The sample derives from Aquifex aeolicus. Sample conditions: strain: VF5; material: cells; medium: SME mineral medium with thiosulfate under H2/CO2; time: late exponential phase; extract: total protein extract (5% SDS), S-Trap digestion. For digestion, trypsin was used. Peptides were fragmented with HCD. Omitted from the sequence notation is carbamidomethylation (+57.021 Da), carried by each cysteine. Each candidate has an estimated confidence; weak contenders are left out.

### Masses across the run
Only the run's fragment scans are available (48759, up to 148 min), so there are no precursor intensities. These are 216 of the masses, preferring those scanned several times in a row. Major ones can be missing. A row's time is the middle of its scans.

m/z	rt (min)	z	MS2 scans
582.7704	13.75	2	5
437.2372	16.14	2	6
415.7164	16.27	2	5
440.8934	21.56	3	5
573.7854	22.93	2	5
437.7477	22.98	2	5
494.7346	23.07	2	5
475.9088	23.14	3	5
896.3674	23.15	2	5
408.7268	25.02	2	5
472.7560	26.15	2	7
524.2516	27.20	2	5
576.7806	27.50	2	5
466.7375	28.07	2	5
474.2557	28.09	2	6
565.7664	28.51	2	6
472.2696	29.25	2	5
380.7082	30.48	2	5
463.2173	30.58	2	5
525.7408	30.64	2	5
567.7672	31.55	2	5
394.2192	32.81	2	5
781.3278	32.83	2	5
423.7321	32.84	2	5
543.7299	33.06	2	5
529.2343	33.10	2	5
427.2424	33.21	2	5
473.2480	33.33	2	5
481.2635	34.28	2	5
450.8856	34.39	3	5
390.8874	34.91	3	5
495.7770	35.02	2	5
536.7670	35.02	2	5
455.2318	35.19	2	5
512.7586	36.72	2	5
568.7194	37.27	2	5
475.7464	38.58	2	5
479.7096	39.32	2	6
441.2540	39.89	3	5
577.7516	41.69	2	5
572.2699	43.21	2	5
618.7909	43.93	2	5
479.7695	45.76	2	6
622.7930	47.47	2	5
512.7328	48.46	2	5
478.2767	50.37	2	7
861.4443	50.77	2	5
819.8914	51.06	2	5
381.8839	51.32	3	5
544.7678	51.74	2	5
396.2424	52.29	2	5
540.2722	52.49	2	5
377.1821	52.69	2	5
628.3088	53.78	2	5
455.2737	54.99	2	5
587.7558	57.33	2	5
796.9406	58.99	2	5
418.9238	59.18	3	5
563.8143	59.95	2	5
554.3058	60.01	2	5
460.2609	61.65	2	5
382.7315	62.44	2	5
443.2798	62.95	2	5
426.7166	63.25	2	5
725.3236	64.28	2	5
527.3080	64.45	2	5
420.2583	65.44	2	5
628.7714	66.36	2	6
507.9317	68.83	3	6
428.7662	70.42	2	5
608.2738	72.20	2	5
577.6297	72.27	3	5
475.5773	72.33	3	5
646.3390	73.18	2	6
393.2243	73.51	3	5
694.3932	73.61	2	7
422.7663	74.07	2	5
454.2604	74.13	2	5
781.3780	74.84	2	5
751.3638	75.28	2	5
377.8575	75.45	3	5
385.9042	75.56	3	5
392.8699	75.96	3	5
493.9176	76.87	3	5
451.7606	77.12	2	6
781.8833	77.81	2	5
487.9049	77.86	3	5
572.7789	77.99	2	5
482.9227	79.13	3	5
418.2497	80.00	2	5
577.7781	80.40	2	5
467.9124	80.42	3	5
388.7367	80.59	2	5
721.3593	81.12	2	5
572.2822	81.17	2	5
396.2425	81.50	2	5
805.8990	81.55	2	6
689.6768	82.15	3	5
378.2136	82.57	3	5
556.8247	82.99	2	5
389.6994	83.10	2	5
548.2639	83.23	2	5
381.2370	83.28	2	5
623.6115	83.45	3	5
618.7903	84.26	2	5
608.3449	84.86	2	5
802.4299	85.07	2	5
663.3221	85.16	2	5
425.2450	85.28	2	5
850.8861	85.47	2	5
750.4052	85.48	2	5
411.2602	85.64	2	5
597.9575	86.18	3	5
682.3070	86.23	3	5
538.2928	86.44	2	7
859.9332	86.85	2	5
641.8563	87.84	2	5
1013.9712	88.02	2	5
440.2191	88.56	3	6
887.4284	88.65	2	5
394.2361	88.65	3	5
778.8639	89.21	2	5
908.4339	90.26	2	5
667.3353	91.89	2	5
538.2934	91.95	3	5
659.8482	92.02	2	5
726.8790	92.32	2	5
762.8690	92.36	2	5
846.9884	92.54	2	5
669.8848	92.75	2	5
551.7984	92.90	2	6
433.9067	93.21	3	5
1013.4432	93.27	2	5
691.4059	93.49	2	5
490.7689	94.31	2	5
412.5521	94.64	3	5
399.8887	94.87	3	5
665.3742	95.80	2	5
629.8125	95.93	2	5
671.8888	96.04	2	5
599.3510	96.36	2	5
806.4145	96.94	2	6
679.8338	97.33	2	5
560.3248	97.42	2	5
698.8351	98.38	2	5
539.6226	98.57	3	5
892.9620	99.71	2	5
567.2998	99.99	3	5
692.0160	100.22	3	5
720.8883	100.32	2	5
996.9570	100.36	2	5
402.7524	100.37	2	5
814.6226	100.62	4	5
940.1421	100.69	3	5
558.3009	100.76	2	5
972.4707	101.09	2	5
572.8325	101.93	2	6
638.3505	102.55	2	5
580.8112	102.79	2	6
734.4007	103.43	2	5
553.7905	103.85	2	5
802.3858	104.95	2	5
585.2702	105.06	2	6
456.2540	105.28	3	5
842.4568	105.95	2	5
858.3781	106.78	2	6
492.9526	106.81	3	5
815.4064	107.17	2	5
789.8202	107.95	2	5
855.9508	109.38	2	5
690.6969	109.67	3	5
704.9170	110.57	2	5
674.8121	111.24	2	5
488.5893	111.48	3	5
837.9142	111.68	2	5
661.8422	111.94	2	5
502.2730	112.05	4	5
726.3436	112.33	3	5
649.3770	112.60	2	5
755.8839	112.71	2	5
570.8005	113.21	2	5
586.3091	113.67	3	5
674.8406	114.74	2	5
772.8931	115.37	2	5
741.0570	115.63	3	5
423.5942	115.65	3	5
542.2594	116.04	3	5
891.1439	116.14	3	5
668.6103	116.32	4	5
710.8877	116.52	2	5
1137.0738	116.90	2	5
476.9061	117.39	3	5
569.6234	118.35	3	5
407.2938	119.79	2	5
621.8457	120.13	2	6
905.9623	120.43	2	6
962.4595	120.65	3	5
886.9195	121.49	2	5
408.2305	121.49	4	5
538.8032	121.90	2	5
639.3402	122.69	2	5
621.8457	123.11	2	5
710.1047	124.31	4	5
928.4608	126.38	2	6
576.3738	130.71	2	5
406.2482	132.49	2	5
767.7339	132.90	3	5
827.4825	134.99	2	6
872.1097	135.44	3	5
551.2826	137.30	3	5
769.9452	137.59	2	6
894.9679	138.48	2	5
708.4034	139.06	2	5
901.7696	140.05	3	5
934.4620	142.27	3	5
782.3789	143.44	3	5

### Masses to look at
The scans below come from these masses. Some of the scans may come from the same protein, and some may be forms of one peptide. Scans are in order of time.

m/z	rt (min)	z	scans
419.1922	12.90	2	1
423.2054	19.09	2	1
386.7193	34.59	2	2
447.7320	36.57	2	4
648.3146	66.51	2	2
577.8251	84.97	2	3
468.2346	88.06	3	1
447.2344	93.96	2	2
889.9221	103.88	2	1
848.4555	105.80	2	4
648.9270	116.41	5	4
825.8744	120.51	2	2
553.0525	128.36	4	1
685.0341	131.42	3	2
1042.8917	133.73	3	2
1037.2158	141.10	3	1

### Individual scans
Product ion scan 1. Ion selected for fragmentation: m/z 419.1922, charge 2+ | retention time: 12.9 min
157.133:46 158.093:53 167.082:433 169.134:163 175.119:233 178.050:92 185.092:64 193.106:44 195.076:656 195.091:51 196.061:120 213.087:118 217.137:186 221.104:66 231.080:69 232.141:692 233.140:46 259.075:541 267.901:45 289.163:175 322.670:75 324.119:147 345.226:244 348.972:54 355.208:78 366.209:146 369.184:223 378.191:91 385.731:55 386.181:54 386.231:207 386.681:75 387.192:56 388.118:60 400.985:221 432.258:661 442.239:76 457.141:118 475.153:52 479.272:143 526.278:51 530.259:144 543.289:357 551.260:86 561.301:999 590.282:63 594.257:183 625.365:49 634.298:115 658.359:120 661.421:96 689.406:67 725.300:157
Hits:
1. EM[Oxidation]ESIGR (very high)
Peaks accounted for: y(1) at 175.119 | y(2) at 232.141 | y(3) at 345.226 | y(4) at 432.258 | y(5) at 561.301 | y(1)-NH3 at 158.093 | y(5)-H2O at 543.289 | b(2)-CH4SO at 213.087 | b(2)-H2O at 259.075 | b(3)-H2O at 388.118 | b(4)-H2O at 475.153 | precursor-CH4SO++ at 387.192

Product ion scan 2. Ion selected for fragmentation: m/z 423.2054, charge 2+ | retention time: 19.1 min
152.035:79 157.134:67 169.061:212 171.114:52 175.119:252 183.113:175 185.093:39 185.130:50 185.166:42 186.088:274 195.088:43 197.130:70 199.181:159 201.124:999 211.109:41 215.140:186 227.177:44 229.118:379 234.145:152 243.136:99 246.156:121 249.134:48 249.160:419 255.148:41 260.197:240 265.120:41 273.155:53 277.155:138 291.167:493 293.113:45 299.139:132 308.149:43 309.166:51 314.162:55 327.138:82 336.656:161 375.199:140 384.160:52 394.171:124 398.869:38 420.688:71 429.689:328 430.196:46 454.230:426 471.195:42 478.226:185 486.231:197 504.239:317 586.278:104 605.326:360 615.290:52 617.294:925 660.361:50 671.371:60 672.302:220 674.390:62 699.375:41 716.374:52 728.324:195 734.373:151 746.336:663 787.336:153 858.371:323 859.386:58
Hits:
1. VEYYGSK (very high)
Peaks accounted for: y(2) at 234.145 | y(3) at 291.167 | y(4) at 454.230 | y(5) at 617.294 | y(6) at 746.336 | b(2) at 229.118 | y(3)-H2O at 273.155 | y(6)-H2O at 728.324 | b(2)-H2O at 211.109 | a(2) at 201.124
Apparently also in the isolation window: GQIIADGHSTDR (3+, m/z 423.88): y(1) at 175.119 | b(2) at 186.088 | y(4) at 478.226 | y(6) at 672.302 | y(7) at 787.336 | y(8) at 858.371

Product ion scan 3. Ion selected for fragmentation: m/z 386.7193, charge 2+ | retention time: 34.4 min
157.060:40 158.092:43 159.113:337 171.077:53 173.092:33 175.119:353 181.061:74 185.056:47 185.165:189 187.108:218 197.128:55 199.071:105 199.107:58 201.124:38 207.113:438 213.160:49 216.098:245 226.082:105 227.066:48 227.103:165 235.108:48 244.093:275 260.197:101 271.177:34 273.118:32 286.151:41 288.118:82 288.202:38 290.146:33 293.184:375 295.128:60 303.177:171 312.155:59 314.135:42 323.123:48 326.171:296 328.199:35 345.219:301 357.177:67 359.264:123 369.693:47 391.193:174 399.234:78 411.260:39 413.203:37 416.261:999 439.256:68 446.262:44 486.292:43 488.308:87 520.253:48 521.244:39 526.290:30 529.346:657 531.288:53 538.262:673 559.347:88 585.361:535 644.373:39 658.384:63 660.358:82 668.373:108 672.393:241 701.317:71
Hits:
1. NEIAGLR (very high)
Peaks accounted for: y(1) at 175.119 | y(2) at 288.202 | y(4) at 416.261 | y(5) at 529.346 | y(6) at 658.384 | b(2) at 244.093 | b(3) at 357.177 | y(1)-NH3 at 158.092 | y(2)-NH3 at 271.177 | y(3)-NH3 at 328.199 | y(4)-NH3 at 399.234 | b(2)-H2O at 226.082 | b(2)-NH3 at 227.066 | a(2) at 216.098
Apparently also in the isolation window: VSPEVLK (2+, m/z 386.23): b(2) at 187.108 | y(2) at 260.197 | y(3) at 359.264 | b(4) at 413.203 | y(4) at 488.308 | y(5) at 585.361 | y(6) at 672.393

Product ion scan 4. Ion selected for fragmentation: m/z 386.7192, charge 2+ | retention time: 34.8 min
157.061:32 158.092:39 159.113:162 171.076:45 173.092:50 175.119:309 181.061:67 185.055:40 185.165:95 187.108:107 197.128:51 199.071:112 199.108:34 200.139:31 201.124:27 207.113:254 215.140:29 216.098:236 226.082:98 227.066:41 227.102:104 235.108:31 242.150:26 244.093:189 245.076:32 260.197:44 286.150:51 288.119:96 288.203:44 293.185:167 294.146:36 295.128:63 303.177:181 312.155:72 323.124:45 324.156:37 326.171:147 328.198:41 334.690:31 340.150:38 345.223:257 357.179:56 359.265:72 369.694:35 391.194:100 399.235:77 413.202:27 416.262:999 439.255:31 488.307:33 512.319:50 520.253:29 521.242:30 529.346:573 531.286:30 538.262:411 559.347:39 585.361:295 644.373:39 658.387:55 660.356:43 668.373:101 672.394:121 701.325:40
The same precursor as scan 3 and at about the same time. Shared peaks include scan 3's b(2), b(3), y(1), y(2), y(4), y(5) and y(6).
Hits:
1. NEIAGLR (very high)
Peaks accounted for: y(1) at 175.119 | y(2) at 288.203 | y(3) at 345.223 | y(4) at 416.262 | y(5) at 529.346 | y(6) at 658.387 | b(2) at 244.093 | b(3) at 357.179 | y(1)-NH3 at 158.092 | y(3)-NH3 at 328.198 | y(4)-NH3 at 399.235 | y(5)-NH3 at 512.319 | b(2)-H2O at 226.082 | b(2)-NH3 at 227.066 | b(3)-NH3 at 340.150 | a(2) at 216.098 | int IAG at 242.150
Apparently also in the isolation window: VSPEVLK (2+, m/z 386.23): b(2) at 187.108 | y(2) at 260.197 | y(3) at 359.265 | b(4) at 413.202 | y(4) at 488.307 | y(5) at 585.361 | y(6) at 672.394

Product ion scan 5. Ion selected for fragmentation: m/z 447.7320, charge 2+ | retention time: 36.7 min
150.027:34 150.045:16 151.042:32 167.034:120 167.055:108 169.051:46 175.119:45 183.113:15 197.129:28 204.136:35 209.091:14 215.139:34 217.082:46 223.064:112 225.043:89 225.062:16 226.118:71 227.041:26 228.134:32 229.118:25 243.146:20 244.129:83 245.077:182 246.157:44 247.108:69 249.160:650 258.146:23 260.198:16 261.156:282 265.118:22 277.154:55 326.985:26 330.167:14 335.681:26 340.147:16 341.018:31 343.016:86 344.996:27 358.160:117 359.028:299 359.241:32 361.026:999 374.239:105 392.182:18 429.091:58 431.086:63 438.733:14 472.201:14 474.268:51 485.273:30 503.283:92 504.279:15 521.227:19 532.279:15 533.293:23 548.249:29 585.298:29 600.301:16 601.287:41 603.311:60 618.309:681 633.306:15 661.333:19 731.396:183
Hits:
1. YIDEINK (very high)
Peaks accounted for: y(2) at 261.156 | y(3) at 374.239 | y(4) at 503.283 | y(5) at 618.309 | y(6) at 731.396 | b(2) at 277.154 | b(3) at 392.182 | b(4) at 521.227 | y(2)-H2O at 243.146 | y(2)-NH3 at 244.129 | y(4)-H2O at 485.273 | y(5)-H2O at 600.301 | y(5)-NH3 at 601.287 | a(2) at 249.160 | int DE-CO at 217.082 | int IN at 228.134 | int ID at 229.118 | int DE at 245.077 | int IDE at 358.160 | int DEIN at 472.201

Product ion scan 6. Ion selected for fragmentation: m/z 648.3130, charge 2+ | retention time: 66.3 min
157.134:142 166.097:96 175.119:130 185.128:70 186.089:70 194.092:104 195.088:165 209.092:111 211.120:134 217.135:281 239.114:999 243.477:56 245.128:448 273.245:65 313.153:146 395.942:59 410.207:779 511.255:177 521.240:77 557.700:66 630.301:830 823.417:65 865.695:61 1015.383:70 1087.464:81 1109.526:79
Hits: not identified

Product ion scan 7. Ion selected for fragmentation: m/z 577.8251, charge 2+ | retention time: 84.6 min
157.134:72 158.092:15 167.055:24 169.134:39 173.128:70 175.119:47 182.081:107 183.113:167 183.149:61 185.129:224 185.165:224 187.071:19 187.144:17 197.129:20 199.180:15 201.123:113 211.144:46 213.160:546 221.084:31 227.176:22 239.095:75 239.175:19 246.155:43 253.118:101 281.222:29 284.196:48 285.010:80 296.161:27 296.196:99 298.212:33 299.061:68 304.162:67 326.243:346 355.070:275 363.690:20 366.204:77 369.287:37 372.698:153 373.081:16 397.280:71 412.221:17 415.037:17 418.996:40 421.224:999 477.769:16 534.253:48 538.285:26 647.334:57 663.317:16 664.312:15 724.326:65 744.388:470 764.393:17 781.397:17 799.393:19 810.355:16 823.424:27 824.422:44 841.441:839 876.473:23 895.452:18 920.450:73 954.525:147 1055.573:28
Hits:
1. VTLPPLTEER (very high)
Peaks accounted for: y(1) at 175.119 | y(2) at 304.162 | y(4) at 534.253 | y(5) at 647.334 | y(6) at 744.388 | y(6)++ at 372.698 | y(7) at 841.441 | y(7)++ at 421.224 | y(8) at 954.525 | y(8)++ at 477.769 | y(9) at 1055.573 | b(2) at 201.123 | y(1)-NH3 at 158.092 | y(6)-H2O++ at 363.690 | y(7)-H2O at 823.424 | y(7)-NH3 at 824.422 | y(7)-H2O++ at 412.221 | b(2)-H2O at 183.113 | b(3)-H2O at 296.196 | a(2) at 173.128 | int LP-CO at 183.149 | int LP at 211.144 | int PPLTE at 538.285

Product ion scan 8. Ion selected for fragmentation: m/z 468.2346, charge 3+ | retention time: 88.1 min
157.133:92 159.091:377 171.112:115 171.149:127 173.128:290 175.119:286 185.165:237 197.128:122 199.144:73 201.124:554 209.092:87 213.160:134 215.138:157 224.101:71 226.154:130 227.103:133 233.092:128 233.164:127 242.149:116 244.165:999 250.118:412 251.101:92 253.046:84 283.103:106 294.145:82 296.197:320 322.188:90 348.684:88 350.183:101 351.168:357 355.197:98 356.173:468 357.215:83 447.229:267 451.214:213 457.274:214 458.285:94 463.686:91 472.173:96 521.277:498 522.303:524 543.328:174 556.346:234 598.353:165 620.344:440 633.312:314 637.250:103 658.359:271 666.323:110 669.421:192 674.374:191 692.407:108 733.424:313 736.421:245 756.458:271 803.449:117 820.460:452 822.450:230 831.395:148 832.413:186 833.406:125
Hits: none found
Several fragments fit a peptide of similar m/z: ISIVGIGM[Oxidation]K (2+, m/z 467.27): b(2) at 201.124 | y(2) at 294.145 | y(3) at 351.168 | y(5) at 521.277 | y(6) at 620.344 | y(7) at 733.424 | y(8) at 820.460

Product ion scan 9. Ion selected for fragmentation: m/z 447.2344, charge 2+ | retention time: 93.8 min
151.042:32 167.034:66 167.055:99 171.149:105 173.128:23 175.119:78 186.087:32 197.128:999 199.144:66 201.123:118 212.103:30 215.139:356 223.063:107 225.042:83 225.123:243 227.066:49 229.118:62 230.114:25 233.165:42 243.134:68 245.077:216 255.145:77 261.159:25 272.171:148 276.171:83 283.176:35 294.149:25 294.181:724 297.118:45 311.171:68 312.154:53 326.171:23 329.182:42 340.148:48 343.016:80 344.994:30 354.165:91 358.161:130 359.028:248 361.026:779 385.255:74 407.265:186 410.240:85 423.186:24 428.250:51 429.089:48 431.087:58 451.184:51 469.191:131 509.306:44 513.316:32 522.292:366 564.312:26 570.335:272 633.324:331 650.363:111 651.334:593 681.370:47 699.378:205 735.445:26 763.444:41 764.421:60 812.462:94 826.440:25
Hits:
1. ELEDIFK (very high)
Peaks accounted for: y(2) at 294.181 | y(3) at 407.265 | y(4) at 522.292 | y(5) at 651.334 | y(5)++ at 326.171 | y(6) at 764.421 | b(2) at 243.134 | y(2)-H2O at 276.171 | y(5)-H2O at 633.324 | b(2)-H2O at 225.123 | b(3)-H2O at 354.165 | b(4)-H2O at 469.191 | a(2) at 215.139 | int LED-H2O at 340.148 | int LED at 358.161
Apparently also in the isolation window: VVAGTVLEGQIPR (3+, m/z 446.93): y(1) at 175.119 | b(2) at 199.144 | y(2) at 272.171 | y(3) at 385.255 | b(5) at 428.250 | y(4) at 513.316 | y(5) at 570.335 | y(6) at 699.378 | y(7) at 812.462

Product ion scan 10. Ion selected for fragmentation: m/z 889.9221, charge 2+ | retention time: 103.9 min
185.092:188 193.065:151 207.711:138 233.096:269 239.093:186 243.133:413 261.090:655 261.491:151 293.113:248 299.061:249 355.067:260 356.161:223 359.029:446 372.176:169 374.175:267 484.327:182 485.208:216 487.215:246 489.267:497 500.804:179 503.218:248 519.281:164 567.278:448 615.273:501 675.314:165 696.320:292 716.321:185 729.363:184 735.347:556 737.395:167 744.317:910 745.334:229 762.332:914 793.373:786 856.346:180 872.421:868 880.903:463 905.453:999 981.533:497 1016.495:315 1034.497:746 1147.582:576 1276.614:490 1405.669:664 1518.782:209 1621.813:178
Hits:
1. EMIEELEGISEDEKK (very high)
Peaks accounted for: y(4) at 519.281 | y(6) at 735.347 | y(8) at 905.453 | y(9) at 1034.497 | y(10) at 1147.582 | y(11) at 1276.614 | y(12) at 1405.669 | y(13) at 1518.782 | b(2) at 261.090 | b(3) at 374.175 | b(4) at 503.218 | b(6) at 745.334 | y(9)-H2O at 1016.495 | b(3)-H2O at 356.161 | b(4)-H2O at 485.208 | a(2) at 233.096 | precursor-H2O++ at 880.903 | int IE at 243.133 | int IEE at 372.176

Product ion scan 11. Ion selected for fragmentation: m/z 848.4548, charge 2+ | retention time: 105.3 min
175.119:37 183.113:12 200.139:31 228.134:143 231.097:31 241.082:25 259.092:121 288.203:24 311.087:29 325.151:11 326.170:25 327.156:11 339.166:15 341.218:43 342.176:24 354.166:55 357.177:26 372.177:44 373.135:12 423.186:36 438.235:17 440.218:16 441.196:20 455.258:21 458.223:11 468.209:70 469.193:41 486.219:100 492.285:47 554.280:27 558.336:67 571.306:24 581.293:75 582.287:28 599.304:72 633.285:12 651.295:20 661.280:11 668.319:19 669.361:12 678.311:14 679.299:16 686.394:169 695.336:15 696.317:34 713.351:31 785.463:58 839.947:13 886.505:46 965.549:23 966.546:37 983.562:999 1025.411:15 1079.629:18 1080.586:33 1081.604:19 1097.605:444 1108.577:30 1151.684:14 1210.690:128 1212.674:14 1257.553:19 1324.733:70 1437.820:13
Hits:
1. EELNLNPTVQGNVIR (very high)
Peaks accounted for: y(1) at 175.119 | y(2) at 288.203 | y(5) at 558.336 | y(6) at 686.394 | y(7) at 785.463 | y(8) at 886.505 | y(9) at 983.562 | y(9)++ at 492.285 | y(10) at 1097.605 | y(11) at 1210.690 | y(12) at 1324.733 | y(13) at 1437.820 | b(2) at 259.092 | b(3) at 372.177 | b(4) at 486.219 | b(5) at 599.304 | b(6) at 713.351 | y(6)-NH3 at 669.361 | y(9)-H2O at 965.549 | y(10)-NH3 at 1080.586 | b(2)-H2O at 241.082 | b(3)-H2O at 354.166 | b(4)-H2O at 468.209 | b(4)-NH3 at 469.193 | b(5)-H2O at 581.293 | b(6)-H2O at 695.336 | b(6)-NH3 at 696.317 | a(2) at 231.097 | a(4) at 458.223 | a(5) at 571.306 | precursor-NH3++ at 839.947 | int LN-CO at 200.139 | int LN at 228.134 | int ELN-H2O at 339.166 | int LNL at 341.218 | int NLN at 342.176 | int ELN at 357.177 | int LNLN at 455.258

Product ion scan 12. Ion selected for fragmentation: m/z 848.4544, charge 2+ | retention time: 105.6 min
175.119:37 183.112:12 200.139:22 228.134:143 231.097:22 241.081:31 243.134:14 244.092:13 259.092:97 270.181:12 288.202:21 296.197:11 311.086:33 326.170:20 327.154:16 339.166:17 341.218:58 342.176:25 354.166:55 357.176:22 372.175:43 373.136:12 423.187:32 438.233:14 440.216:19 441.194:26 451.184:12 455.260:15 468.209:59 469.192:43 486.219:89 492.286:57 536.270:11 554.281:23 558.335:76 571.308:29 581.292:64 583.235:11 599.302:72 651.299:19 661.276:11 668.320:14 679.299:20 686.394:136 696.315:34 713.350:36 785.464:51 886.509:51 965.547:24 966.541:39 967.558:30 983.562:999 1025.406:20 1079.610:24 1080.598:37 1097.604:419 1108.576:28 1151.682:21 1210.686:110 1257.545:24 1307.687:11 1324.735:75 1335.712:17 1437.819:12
The same precursor as scan 11 and at about the same time. Recurring here: scan 11's y(7), y(8), y(9), y(9)++, y(10), y(11), y(12) and y(13).
Hits:
1. EELNLNPTVQGNVIR (very high)
Peaks accounted for: y(1) at 175.119 | y(2) at 288.202 | y(5) at 558.335 | y(6) at 686.394 | y(7) at 785.464 | y(8) at 886.509 | y(9) at 983.562 | y(9)++ at 492.286 | y(10) at 1097.604 | y(11) at 1210.686 | y(12) at 1324.735 | y(13) at 1437.819 | b(2) at 259.092 | b(3) at 372.175 | b(4) at 486.219 | b(5) at 599.302 | b(6) at 713.350 | y(9)-H2O at 965.547 | y(9)-NH3 at 966.541 | b(2)-H2O at 241.081 | b(3)-H2O at 354.166 | b(4)-H2O at 468.209 | b(4)-NH3 at 469.192 | b(5)-H2O at 581.292 | b(6)-NH3 at 696.315 | a(2) at 231.097 | a(5) at 571.308 | int LN-CO at 200.139 | int LN at 228.134 | int EL at 243.134 | int ELN-H2O at 339.166 | int LNL at 341.218 | int NLN at 342.176 | int ELN at 357.176 | int LNLN at 455.260

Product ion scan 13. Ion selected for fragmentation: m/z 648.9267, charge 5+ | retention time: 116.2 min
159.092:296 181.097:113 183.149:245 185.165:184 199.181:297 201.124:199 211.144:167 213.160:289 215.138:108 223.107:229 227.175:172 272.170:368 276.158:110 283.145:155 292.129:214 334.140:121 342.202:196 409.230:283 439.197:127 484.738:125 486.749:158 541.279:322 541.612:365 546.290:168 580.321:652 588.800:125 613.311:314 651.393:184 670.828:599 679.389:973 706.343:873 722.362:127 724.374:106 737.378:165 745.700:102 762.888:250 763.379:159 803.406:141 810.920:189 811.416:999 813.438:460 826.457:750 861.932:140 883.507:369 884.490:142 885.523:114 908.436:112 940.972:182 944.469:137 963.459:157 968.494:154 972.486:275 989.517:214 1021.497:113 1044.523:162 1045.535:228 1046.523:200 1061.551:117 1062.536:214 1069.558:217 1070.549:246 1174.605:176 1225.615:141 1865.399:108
Hits: not identified

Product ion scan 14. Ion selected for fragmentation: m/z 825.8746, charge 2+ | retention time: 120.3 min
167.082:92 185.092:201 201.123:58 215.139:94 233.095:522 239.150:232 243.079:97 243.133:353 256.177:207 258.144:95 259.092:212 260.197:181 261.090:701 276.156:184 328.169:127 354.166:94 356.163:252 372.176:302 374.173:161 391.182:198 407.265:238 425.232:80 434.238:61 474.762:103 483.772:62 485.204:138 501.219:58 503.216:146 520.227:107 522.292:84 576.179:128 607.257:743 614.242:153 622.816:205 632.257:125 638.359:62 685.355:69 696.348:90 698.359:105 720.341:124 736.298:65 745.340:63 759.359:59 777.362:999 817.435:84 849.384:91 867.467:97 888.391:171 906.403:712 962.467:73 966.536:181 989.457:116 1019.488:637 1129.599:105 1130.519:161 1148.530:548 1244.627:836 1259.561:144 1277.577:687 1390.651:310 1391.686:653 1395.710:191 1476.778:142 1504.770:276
Compared with scan 10, the neutral mass is about 128.10 Da lighter. Shared peaks include scan 10's b(2), b(3), b(4) and b(6). Moved by the same mass: scan 10's y(4) to 391.182 (y(3) here), y(6) to 607.257 (y(5) here), y(8) to 777.362 (y(7) here), y(9) to 906.403 (y(8) here), y(10) to 1019.488 (y(9) here).
Hits:
1. EMIEELEGISEDEK (very high)
Peaks accounted for: y(2) at 276.156 | y(3) at 391.182 | y(4) at 520.227 | y(5) at 607.257 | y(6) at 720.341 | y(7) at 777.362 | y(8) at 906.403 | y(9) at 1019.488 | y(10) at 1148.530 | y(11) at 1277.577 | y(12) at 1390.651 | b(2) at 261.090 | b(3) at 374.173 | b(4) at 503.216 | b(5) at 632.257 | b(6) at 745.340 | y(2)-H2O at 258.144 | y(7)-H2O at 759.359 | y(8)-H2O at 888.391 | y(10)-H2O at 1130.519 | y(11)-H2O at 1259.561 | b(2)-H2O at 243.079 | b(3)-H2O at 356.163 | b(4)-H2O at 485.204 | b(5)-H2O at 614.242 | a(2) at 233.095 | int IS at 201.123 | int IE-CO at 215.139 | int IE at 243.133 | int EE at 259.092 | int IEE-H2O at 354.166 | int IEE at 372.176 | int EELE at 501.219
Apparently also in the isolation window: VRPGVEQTVYDFIK (2+, m/z 825.95): b(2) at 256.177 | y(2) at 260.197 | y(3) at 407.265 | y(4) at 522.292 | b(6) at 638.359 | y(5) at 685.355 | b(8) at 867.467 | b(9) at 966.536 | b(10) at 1129.599 | b(11) at 1244.627 | b(12) at 1391.686 | y(12) at 1395.710 | b(13) at 1504.770

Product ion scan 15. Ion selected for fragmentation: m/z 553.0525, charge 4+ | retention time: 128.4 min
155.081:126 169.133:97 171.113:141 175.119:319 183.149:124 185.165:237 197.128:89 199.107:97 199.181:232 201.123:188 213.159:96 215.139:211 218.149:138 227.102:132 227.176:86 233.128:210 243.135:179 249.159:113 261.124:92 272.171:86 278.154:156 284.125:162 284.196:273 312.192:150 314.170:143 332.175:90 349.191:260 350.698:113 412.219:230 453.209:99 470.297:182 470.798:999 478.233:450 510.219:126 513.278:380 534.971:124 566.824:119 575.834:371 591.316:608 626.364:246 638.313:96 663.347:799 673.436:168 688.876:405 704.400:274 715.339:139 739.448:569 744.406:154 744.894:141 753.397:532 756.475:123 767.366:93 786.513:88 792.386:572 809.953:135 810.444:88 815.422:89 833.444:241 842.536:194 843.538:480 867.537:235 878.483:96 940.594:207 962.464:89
Hits:
1. RLNEILKPEGPEELIEAMK (very high)
Peaks accounted for: y(2) at 278.154 | y(3) at 349.191 | y(4) at 478.233 | y(5) at 591.316 | y(6) at 704.400 | y(7) at 833.444 | b(4) at 513.278 | b(5) at 626.364 | b(6) at 739.448 | b(7) at 867.537 | b(10)++ at 575.834 | b(12)++ at 688.876 | b(13)++ at 753.397 | b(14)++ at 809.953 | y(2)-NH3 at 261.124 | b(10)-H2O++ at 566.824 | b(13)-H2O++ at 744.406 | b(13)-NH3++ at 744.894 | int PEG at 284.125 | int IEA at 314.170 | int KPEG at 412.219 | int PEGPE at 510.219

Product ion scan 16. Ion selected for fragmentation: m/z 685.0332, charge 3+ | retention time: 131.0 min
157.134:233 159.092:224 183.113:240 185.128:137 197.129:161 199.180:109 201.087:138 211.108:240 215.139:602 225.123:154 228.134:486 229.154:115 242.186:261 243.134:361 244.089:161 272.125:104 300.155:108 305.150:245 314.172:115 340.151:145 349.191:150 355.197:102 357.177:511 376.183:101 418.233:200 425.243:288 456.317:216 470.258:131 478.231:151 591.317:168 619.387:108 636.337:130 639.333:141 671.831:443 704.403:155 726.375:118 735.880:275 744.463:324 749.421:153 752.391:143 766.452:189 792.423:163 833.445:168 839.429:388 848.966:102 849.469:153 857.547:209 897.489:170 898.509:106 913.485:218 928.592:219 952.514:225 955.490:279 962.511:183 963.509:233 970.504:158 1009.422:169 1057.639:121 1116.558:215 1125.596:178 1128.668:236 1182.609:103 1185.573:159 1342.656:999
Against scan 15, this peptide measures about 156.10 Da lighter. Recurring here: that scan's y(3), y(4), y(5), y(6) and y(7). Moved by the same mass: that scan's b(4) to 357.177 (b(3) here), b(5) to 470.258 (b(4) here).
Hits:
1. LNEILKPEGPEELIEAMK (very high)
Peaks accounted for: y(3) at 349.191 | y(4) at 478.231 | y(5) at 591.317 | y(6) at 704.403 | y(7) at 833.445 | y(10) at 1116.558 | y(12) at 1342.656 | y(12)++ at 671.831 | y(13)++ at 735.880 | y(14)++ at 792.423 | y(15)++ at 848.966 | y(16)++ at 913.485 | y(17)++ at 970.504 | b(2) at 228.134 | b(3) at 357.177 | b(4) at 470.258 | b(2)-NH3 at 211.108 | b(3)-NH3 at 340.151 | int IEA at 314.172 | int KPE at 355.197 | y(15)++ isotope at 849.469
Apparently also in the isolation window: IAHSPDSDDAFMFYPLVK (3+, m/z 685.00): b(2) at 185.128 | y(4) at 456.317 | y(6) at 766.452 | y(7) at 897.489 | b(10) at 1009.422

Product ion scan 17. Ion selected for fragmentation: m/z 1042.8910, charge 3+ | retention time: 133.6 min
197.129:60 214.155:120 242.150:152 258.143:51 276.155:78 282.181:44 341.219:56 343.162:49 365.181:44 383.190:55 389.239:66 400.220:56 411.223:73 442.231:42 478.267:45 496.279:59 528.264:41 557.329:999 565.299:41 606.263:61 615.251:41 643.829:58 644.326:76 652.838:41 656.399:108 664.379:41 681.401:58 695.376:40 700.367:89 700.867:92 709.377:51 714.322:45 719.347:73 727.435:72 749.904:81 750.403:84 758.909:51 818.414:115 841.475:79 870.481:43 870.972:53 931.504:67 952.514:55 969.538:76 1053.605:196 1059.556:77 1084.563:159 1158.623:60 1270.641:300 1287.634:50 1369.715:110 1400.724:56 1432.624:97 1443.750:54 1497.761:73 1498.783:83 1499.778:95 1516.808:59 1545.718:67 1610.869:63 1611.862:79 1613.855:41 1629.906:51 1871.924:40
Hits:
1. QLGTISVPEHNQIVIQVWDQNAVPAIEK (very high)
Peaks accounted for: y(2) at 276.155 | y(3) at 389.239 | y(5) at 557.329 | y(6) at 656.399 | y(7) at 727.435 | y(8) at 841.475 | y(9) at 969.538 | y(10) at 1084.563 | y(11) at 1270.641 | y(12) at 1369.715 | y(13) at 1497.761 | y(14) at 1610.869 | b(2) at 242.150 | b(4) at 400.220 | b(12)++ at 652.838 | b(13)++ at 709.377 | b(14) at 1516.808 | b(14)++ at 758.909 | b(15) at 1629.906 | y(2)-H2O at 258.143 | y(9)-NH3 at 952.514 | b(4)-NH3 at 383.190 | b(5)-NH3 at 496.279 | b(7)-H2O at 681.401 | b(12)-NH3 at 1287.634 | b(12)-H2O++ at 643.829 | b(12)-NH3++ at 644.326 | b(13)-NH3 at 1400.724 | b(13)-H2O++ at 700.367 | b(13)-NH3++ at 700.867 | b(14)-H2O++ at 749.904 | b(14)-NH3++ at 750.403 | b(16)-H2O++ at 870.481 | b(16)-NH3++ at 870.972 | a(2) at 214.155 | int VP at 197.129 | int PAI at 282.181 | int QIV at 341.219 | int PAIE at 411.223 | int PEHNQ at 606.263 | int PEHNQI at 719.347 | y(14) isotope at 1611.862

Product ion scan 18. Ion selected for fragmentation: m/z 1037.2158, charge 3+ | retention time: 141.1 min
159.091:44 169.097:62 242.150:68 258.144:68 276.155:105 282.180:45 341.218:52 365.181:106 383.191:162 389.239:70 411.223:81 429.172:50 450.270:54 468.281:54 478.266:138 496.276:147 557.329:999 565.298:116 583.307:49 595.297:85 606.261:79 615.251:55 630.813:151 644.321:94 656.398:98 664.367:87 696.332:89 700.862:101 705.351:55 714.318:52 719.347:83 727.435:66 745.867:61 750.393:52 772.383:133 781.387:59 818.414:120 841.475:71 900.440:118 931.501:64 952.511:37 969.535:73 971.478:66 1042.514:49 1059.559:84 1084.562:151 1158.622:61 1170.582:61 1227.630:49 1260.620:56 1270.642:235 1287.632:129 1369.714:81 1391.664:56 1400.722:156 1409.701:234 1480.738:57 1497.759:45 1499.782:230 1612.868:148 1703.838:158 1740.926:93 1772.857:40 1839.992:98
Compared with scan 17, the neutral mass is about 17.03 Da lighter. The peaks in common include scan 17's y(6), y(7), y(8), y(9), y(10), y(11), y(12) and y(13). Shifted by that mass, divided by the ion's charge: that scan's b(4) to 383.191, b(12)++ to 644.321, b(13)++ to 700.862, b(14) to 1499.782, b(14)++ to 750.393.
Hits:
1. [Gln->pyro-Glu]-QLGTISVPEHNQIVIQVWDQNAVPAIEK (very high)
Peaks accounted for: y(2) at 276.155 | y(3) at 389.239 | y(5) at 557.329 | y(6) at 656.398 | y(7) at 727.435 | y(8) at 841.475 | y(9) at 969.535 | y(10) at 1084.562 | y(11) at 1270.642 | y(12) at 1369.714 | y(13) at 1497.759 | b(4) at 383.191 | b(5) at 496.276 | b(6) at 583.307 | b(12) at 1287.632 | b(12)++ at 644.321 | b(13) at 1400.722 | b(13)++ at 700.862 | b(14) at 1499.782 | b(14)++ at 750.393 | b(15) at 1612.868 | b(16) at 1740.926 | b(17) at 1839.992 | b(22)++ at 1227.630 | y(2)-H2O at 258.144 | y(9)-NH3 at 952.511 | y(13)-NH3 at 1480.738 | b(4)-H2O at 365.181 | b(5)-H2O at 478.266 | b(6)-H2O at 565.298 | b(7)-H2O at 664.367 | a(5) at 468.281 | int PA at 169.097 | int QI at 242.150 | int PAI at 282.180 | int QIV at 341.218 | int PAIE at 411.223 | int DQNA at 429.172 | int PEHNQ at 606.261 | int PEHNQI at 719.347 | imm W at 159.091

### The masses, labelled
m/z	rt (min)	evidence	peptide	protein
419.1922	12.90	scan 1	EM[Oxidation]ESIGR	ispA
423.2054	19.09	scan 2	VEYYGSK	frr
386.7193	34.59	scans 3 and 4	NEIAGLR	frr
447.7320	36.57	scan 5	YIDEINK	frr
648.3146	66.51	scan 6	unassigned	-
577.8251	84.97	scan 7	VTLPPLTEER	frr
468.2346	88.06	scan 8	unassigned	-
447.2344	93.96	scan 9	ELEDIFK	frr
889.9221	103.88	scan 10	EMIEELEGISEDEKK	frr
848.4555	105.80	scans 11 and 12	EELNLNPTVQGNVIR	frr
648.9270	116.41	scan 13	unassigned	-
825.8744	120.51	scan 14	EMIEELEGISEDEK	frr
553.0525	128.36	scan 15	RLNEILKPEGPEELIEAMK	ispA
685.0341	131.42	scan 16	LNEILKPEGPEELIEAMK	ispA
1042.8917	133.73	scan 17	QLGTISVPEHNQIVIQVWDQNAVPAIEK	frr
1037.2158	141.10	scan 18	[Gln->pyro-Glu]-QLGTISVPEHNQIVIQVWDQNAVPAIEK	frr

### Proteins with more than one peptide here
- Scans 1, 15 and 16: 3 peptides of Farnesyl diphosphate synthase (ispA, O66952). These scans cover residues 14-32 and 195-201 of its 262 residues.
- Scans 2, 3, 4, 5, 7, 9, 10, 11, 12, 14, 17 and 18: 9 peptides of Ribosome-recycling factor (frr, O66928). These scans cover residues 4-10, 25-31, 45-51, 56-83, 87-111, 139-153 and 166-172 of its 184 residues.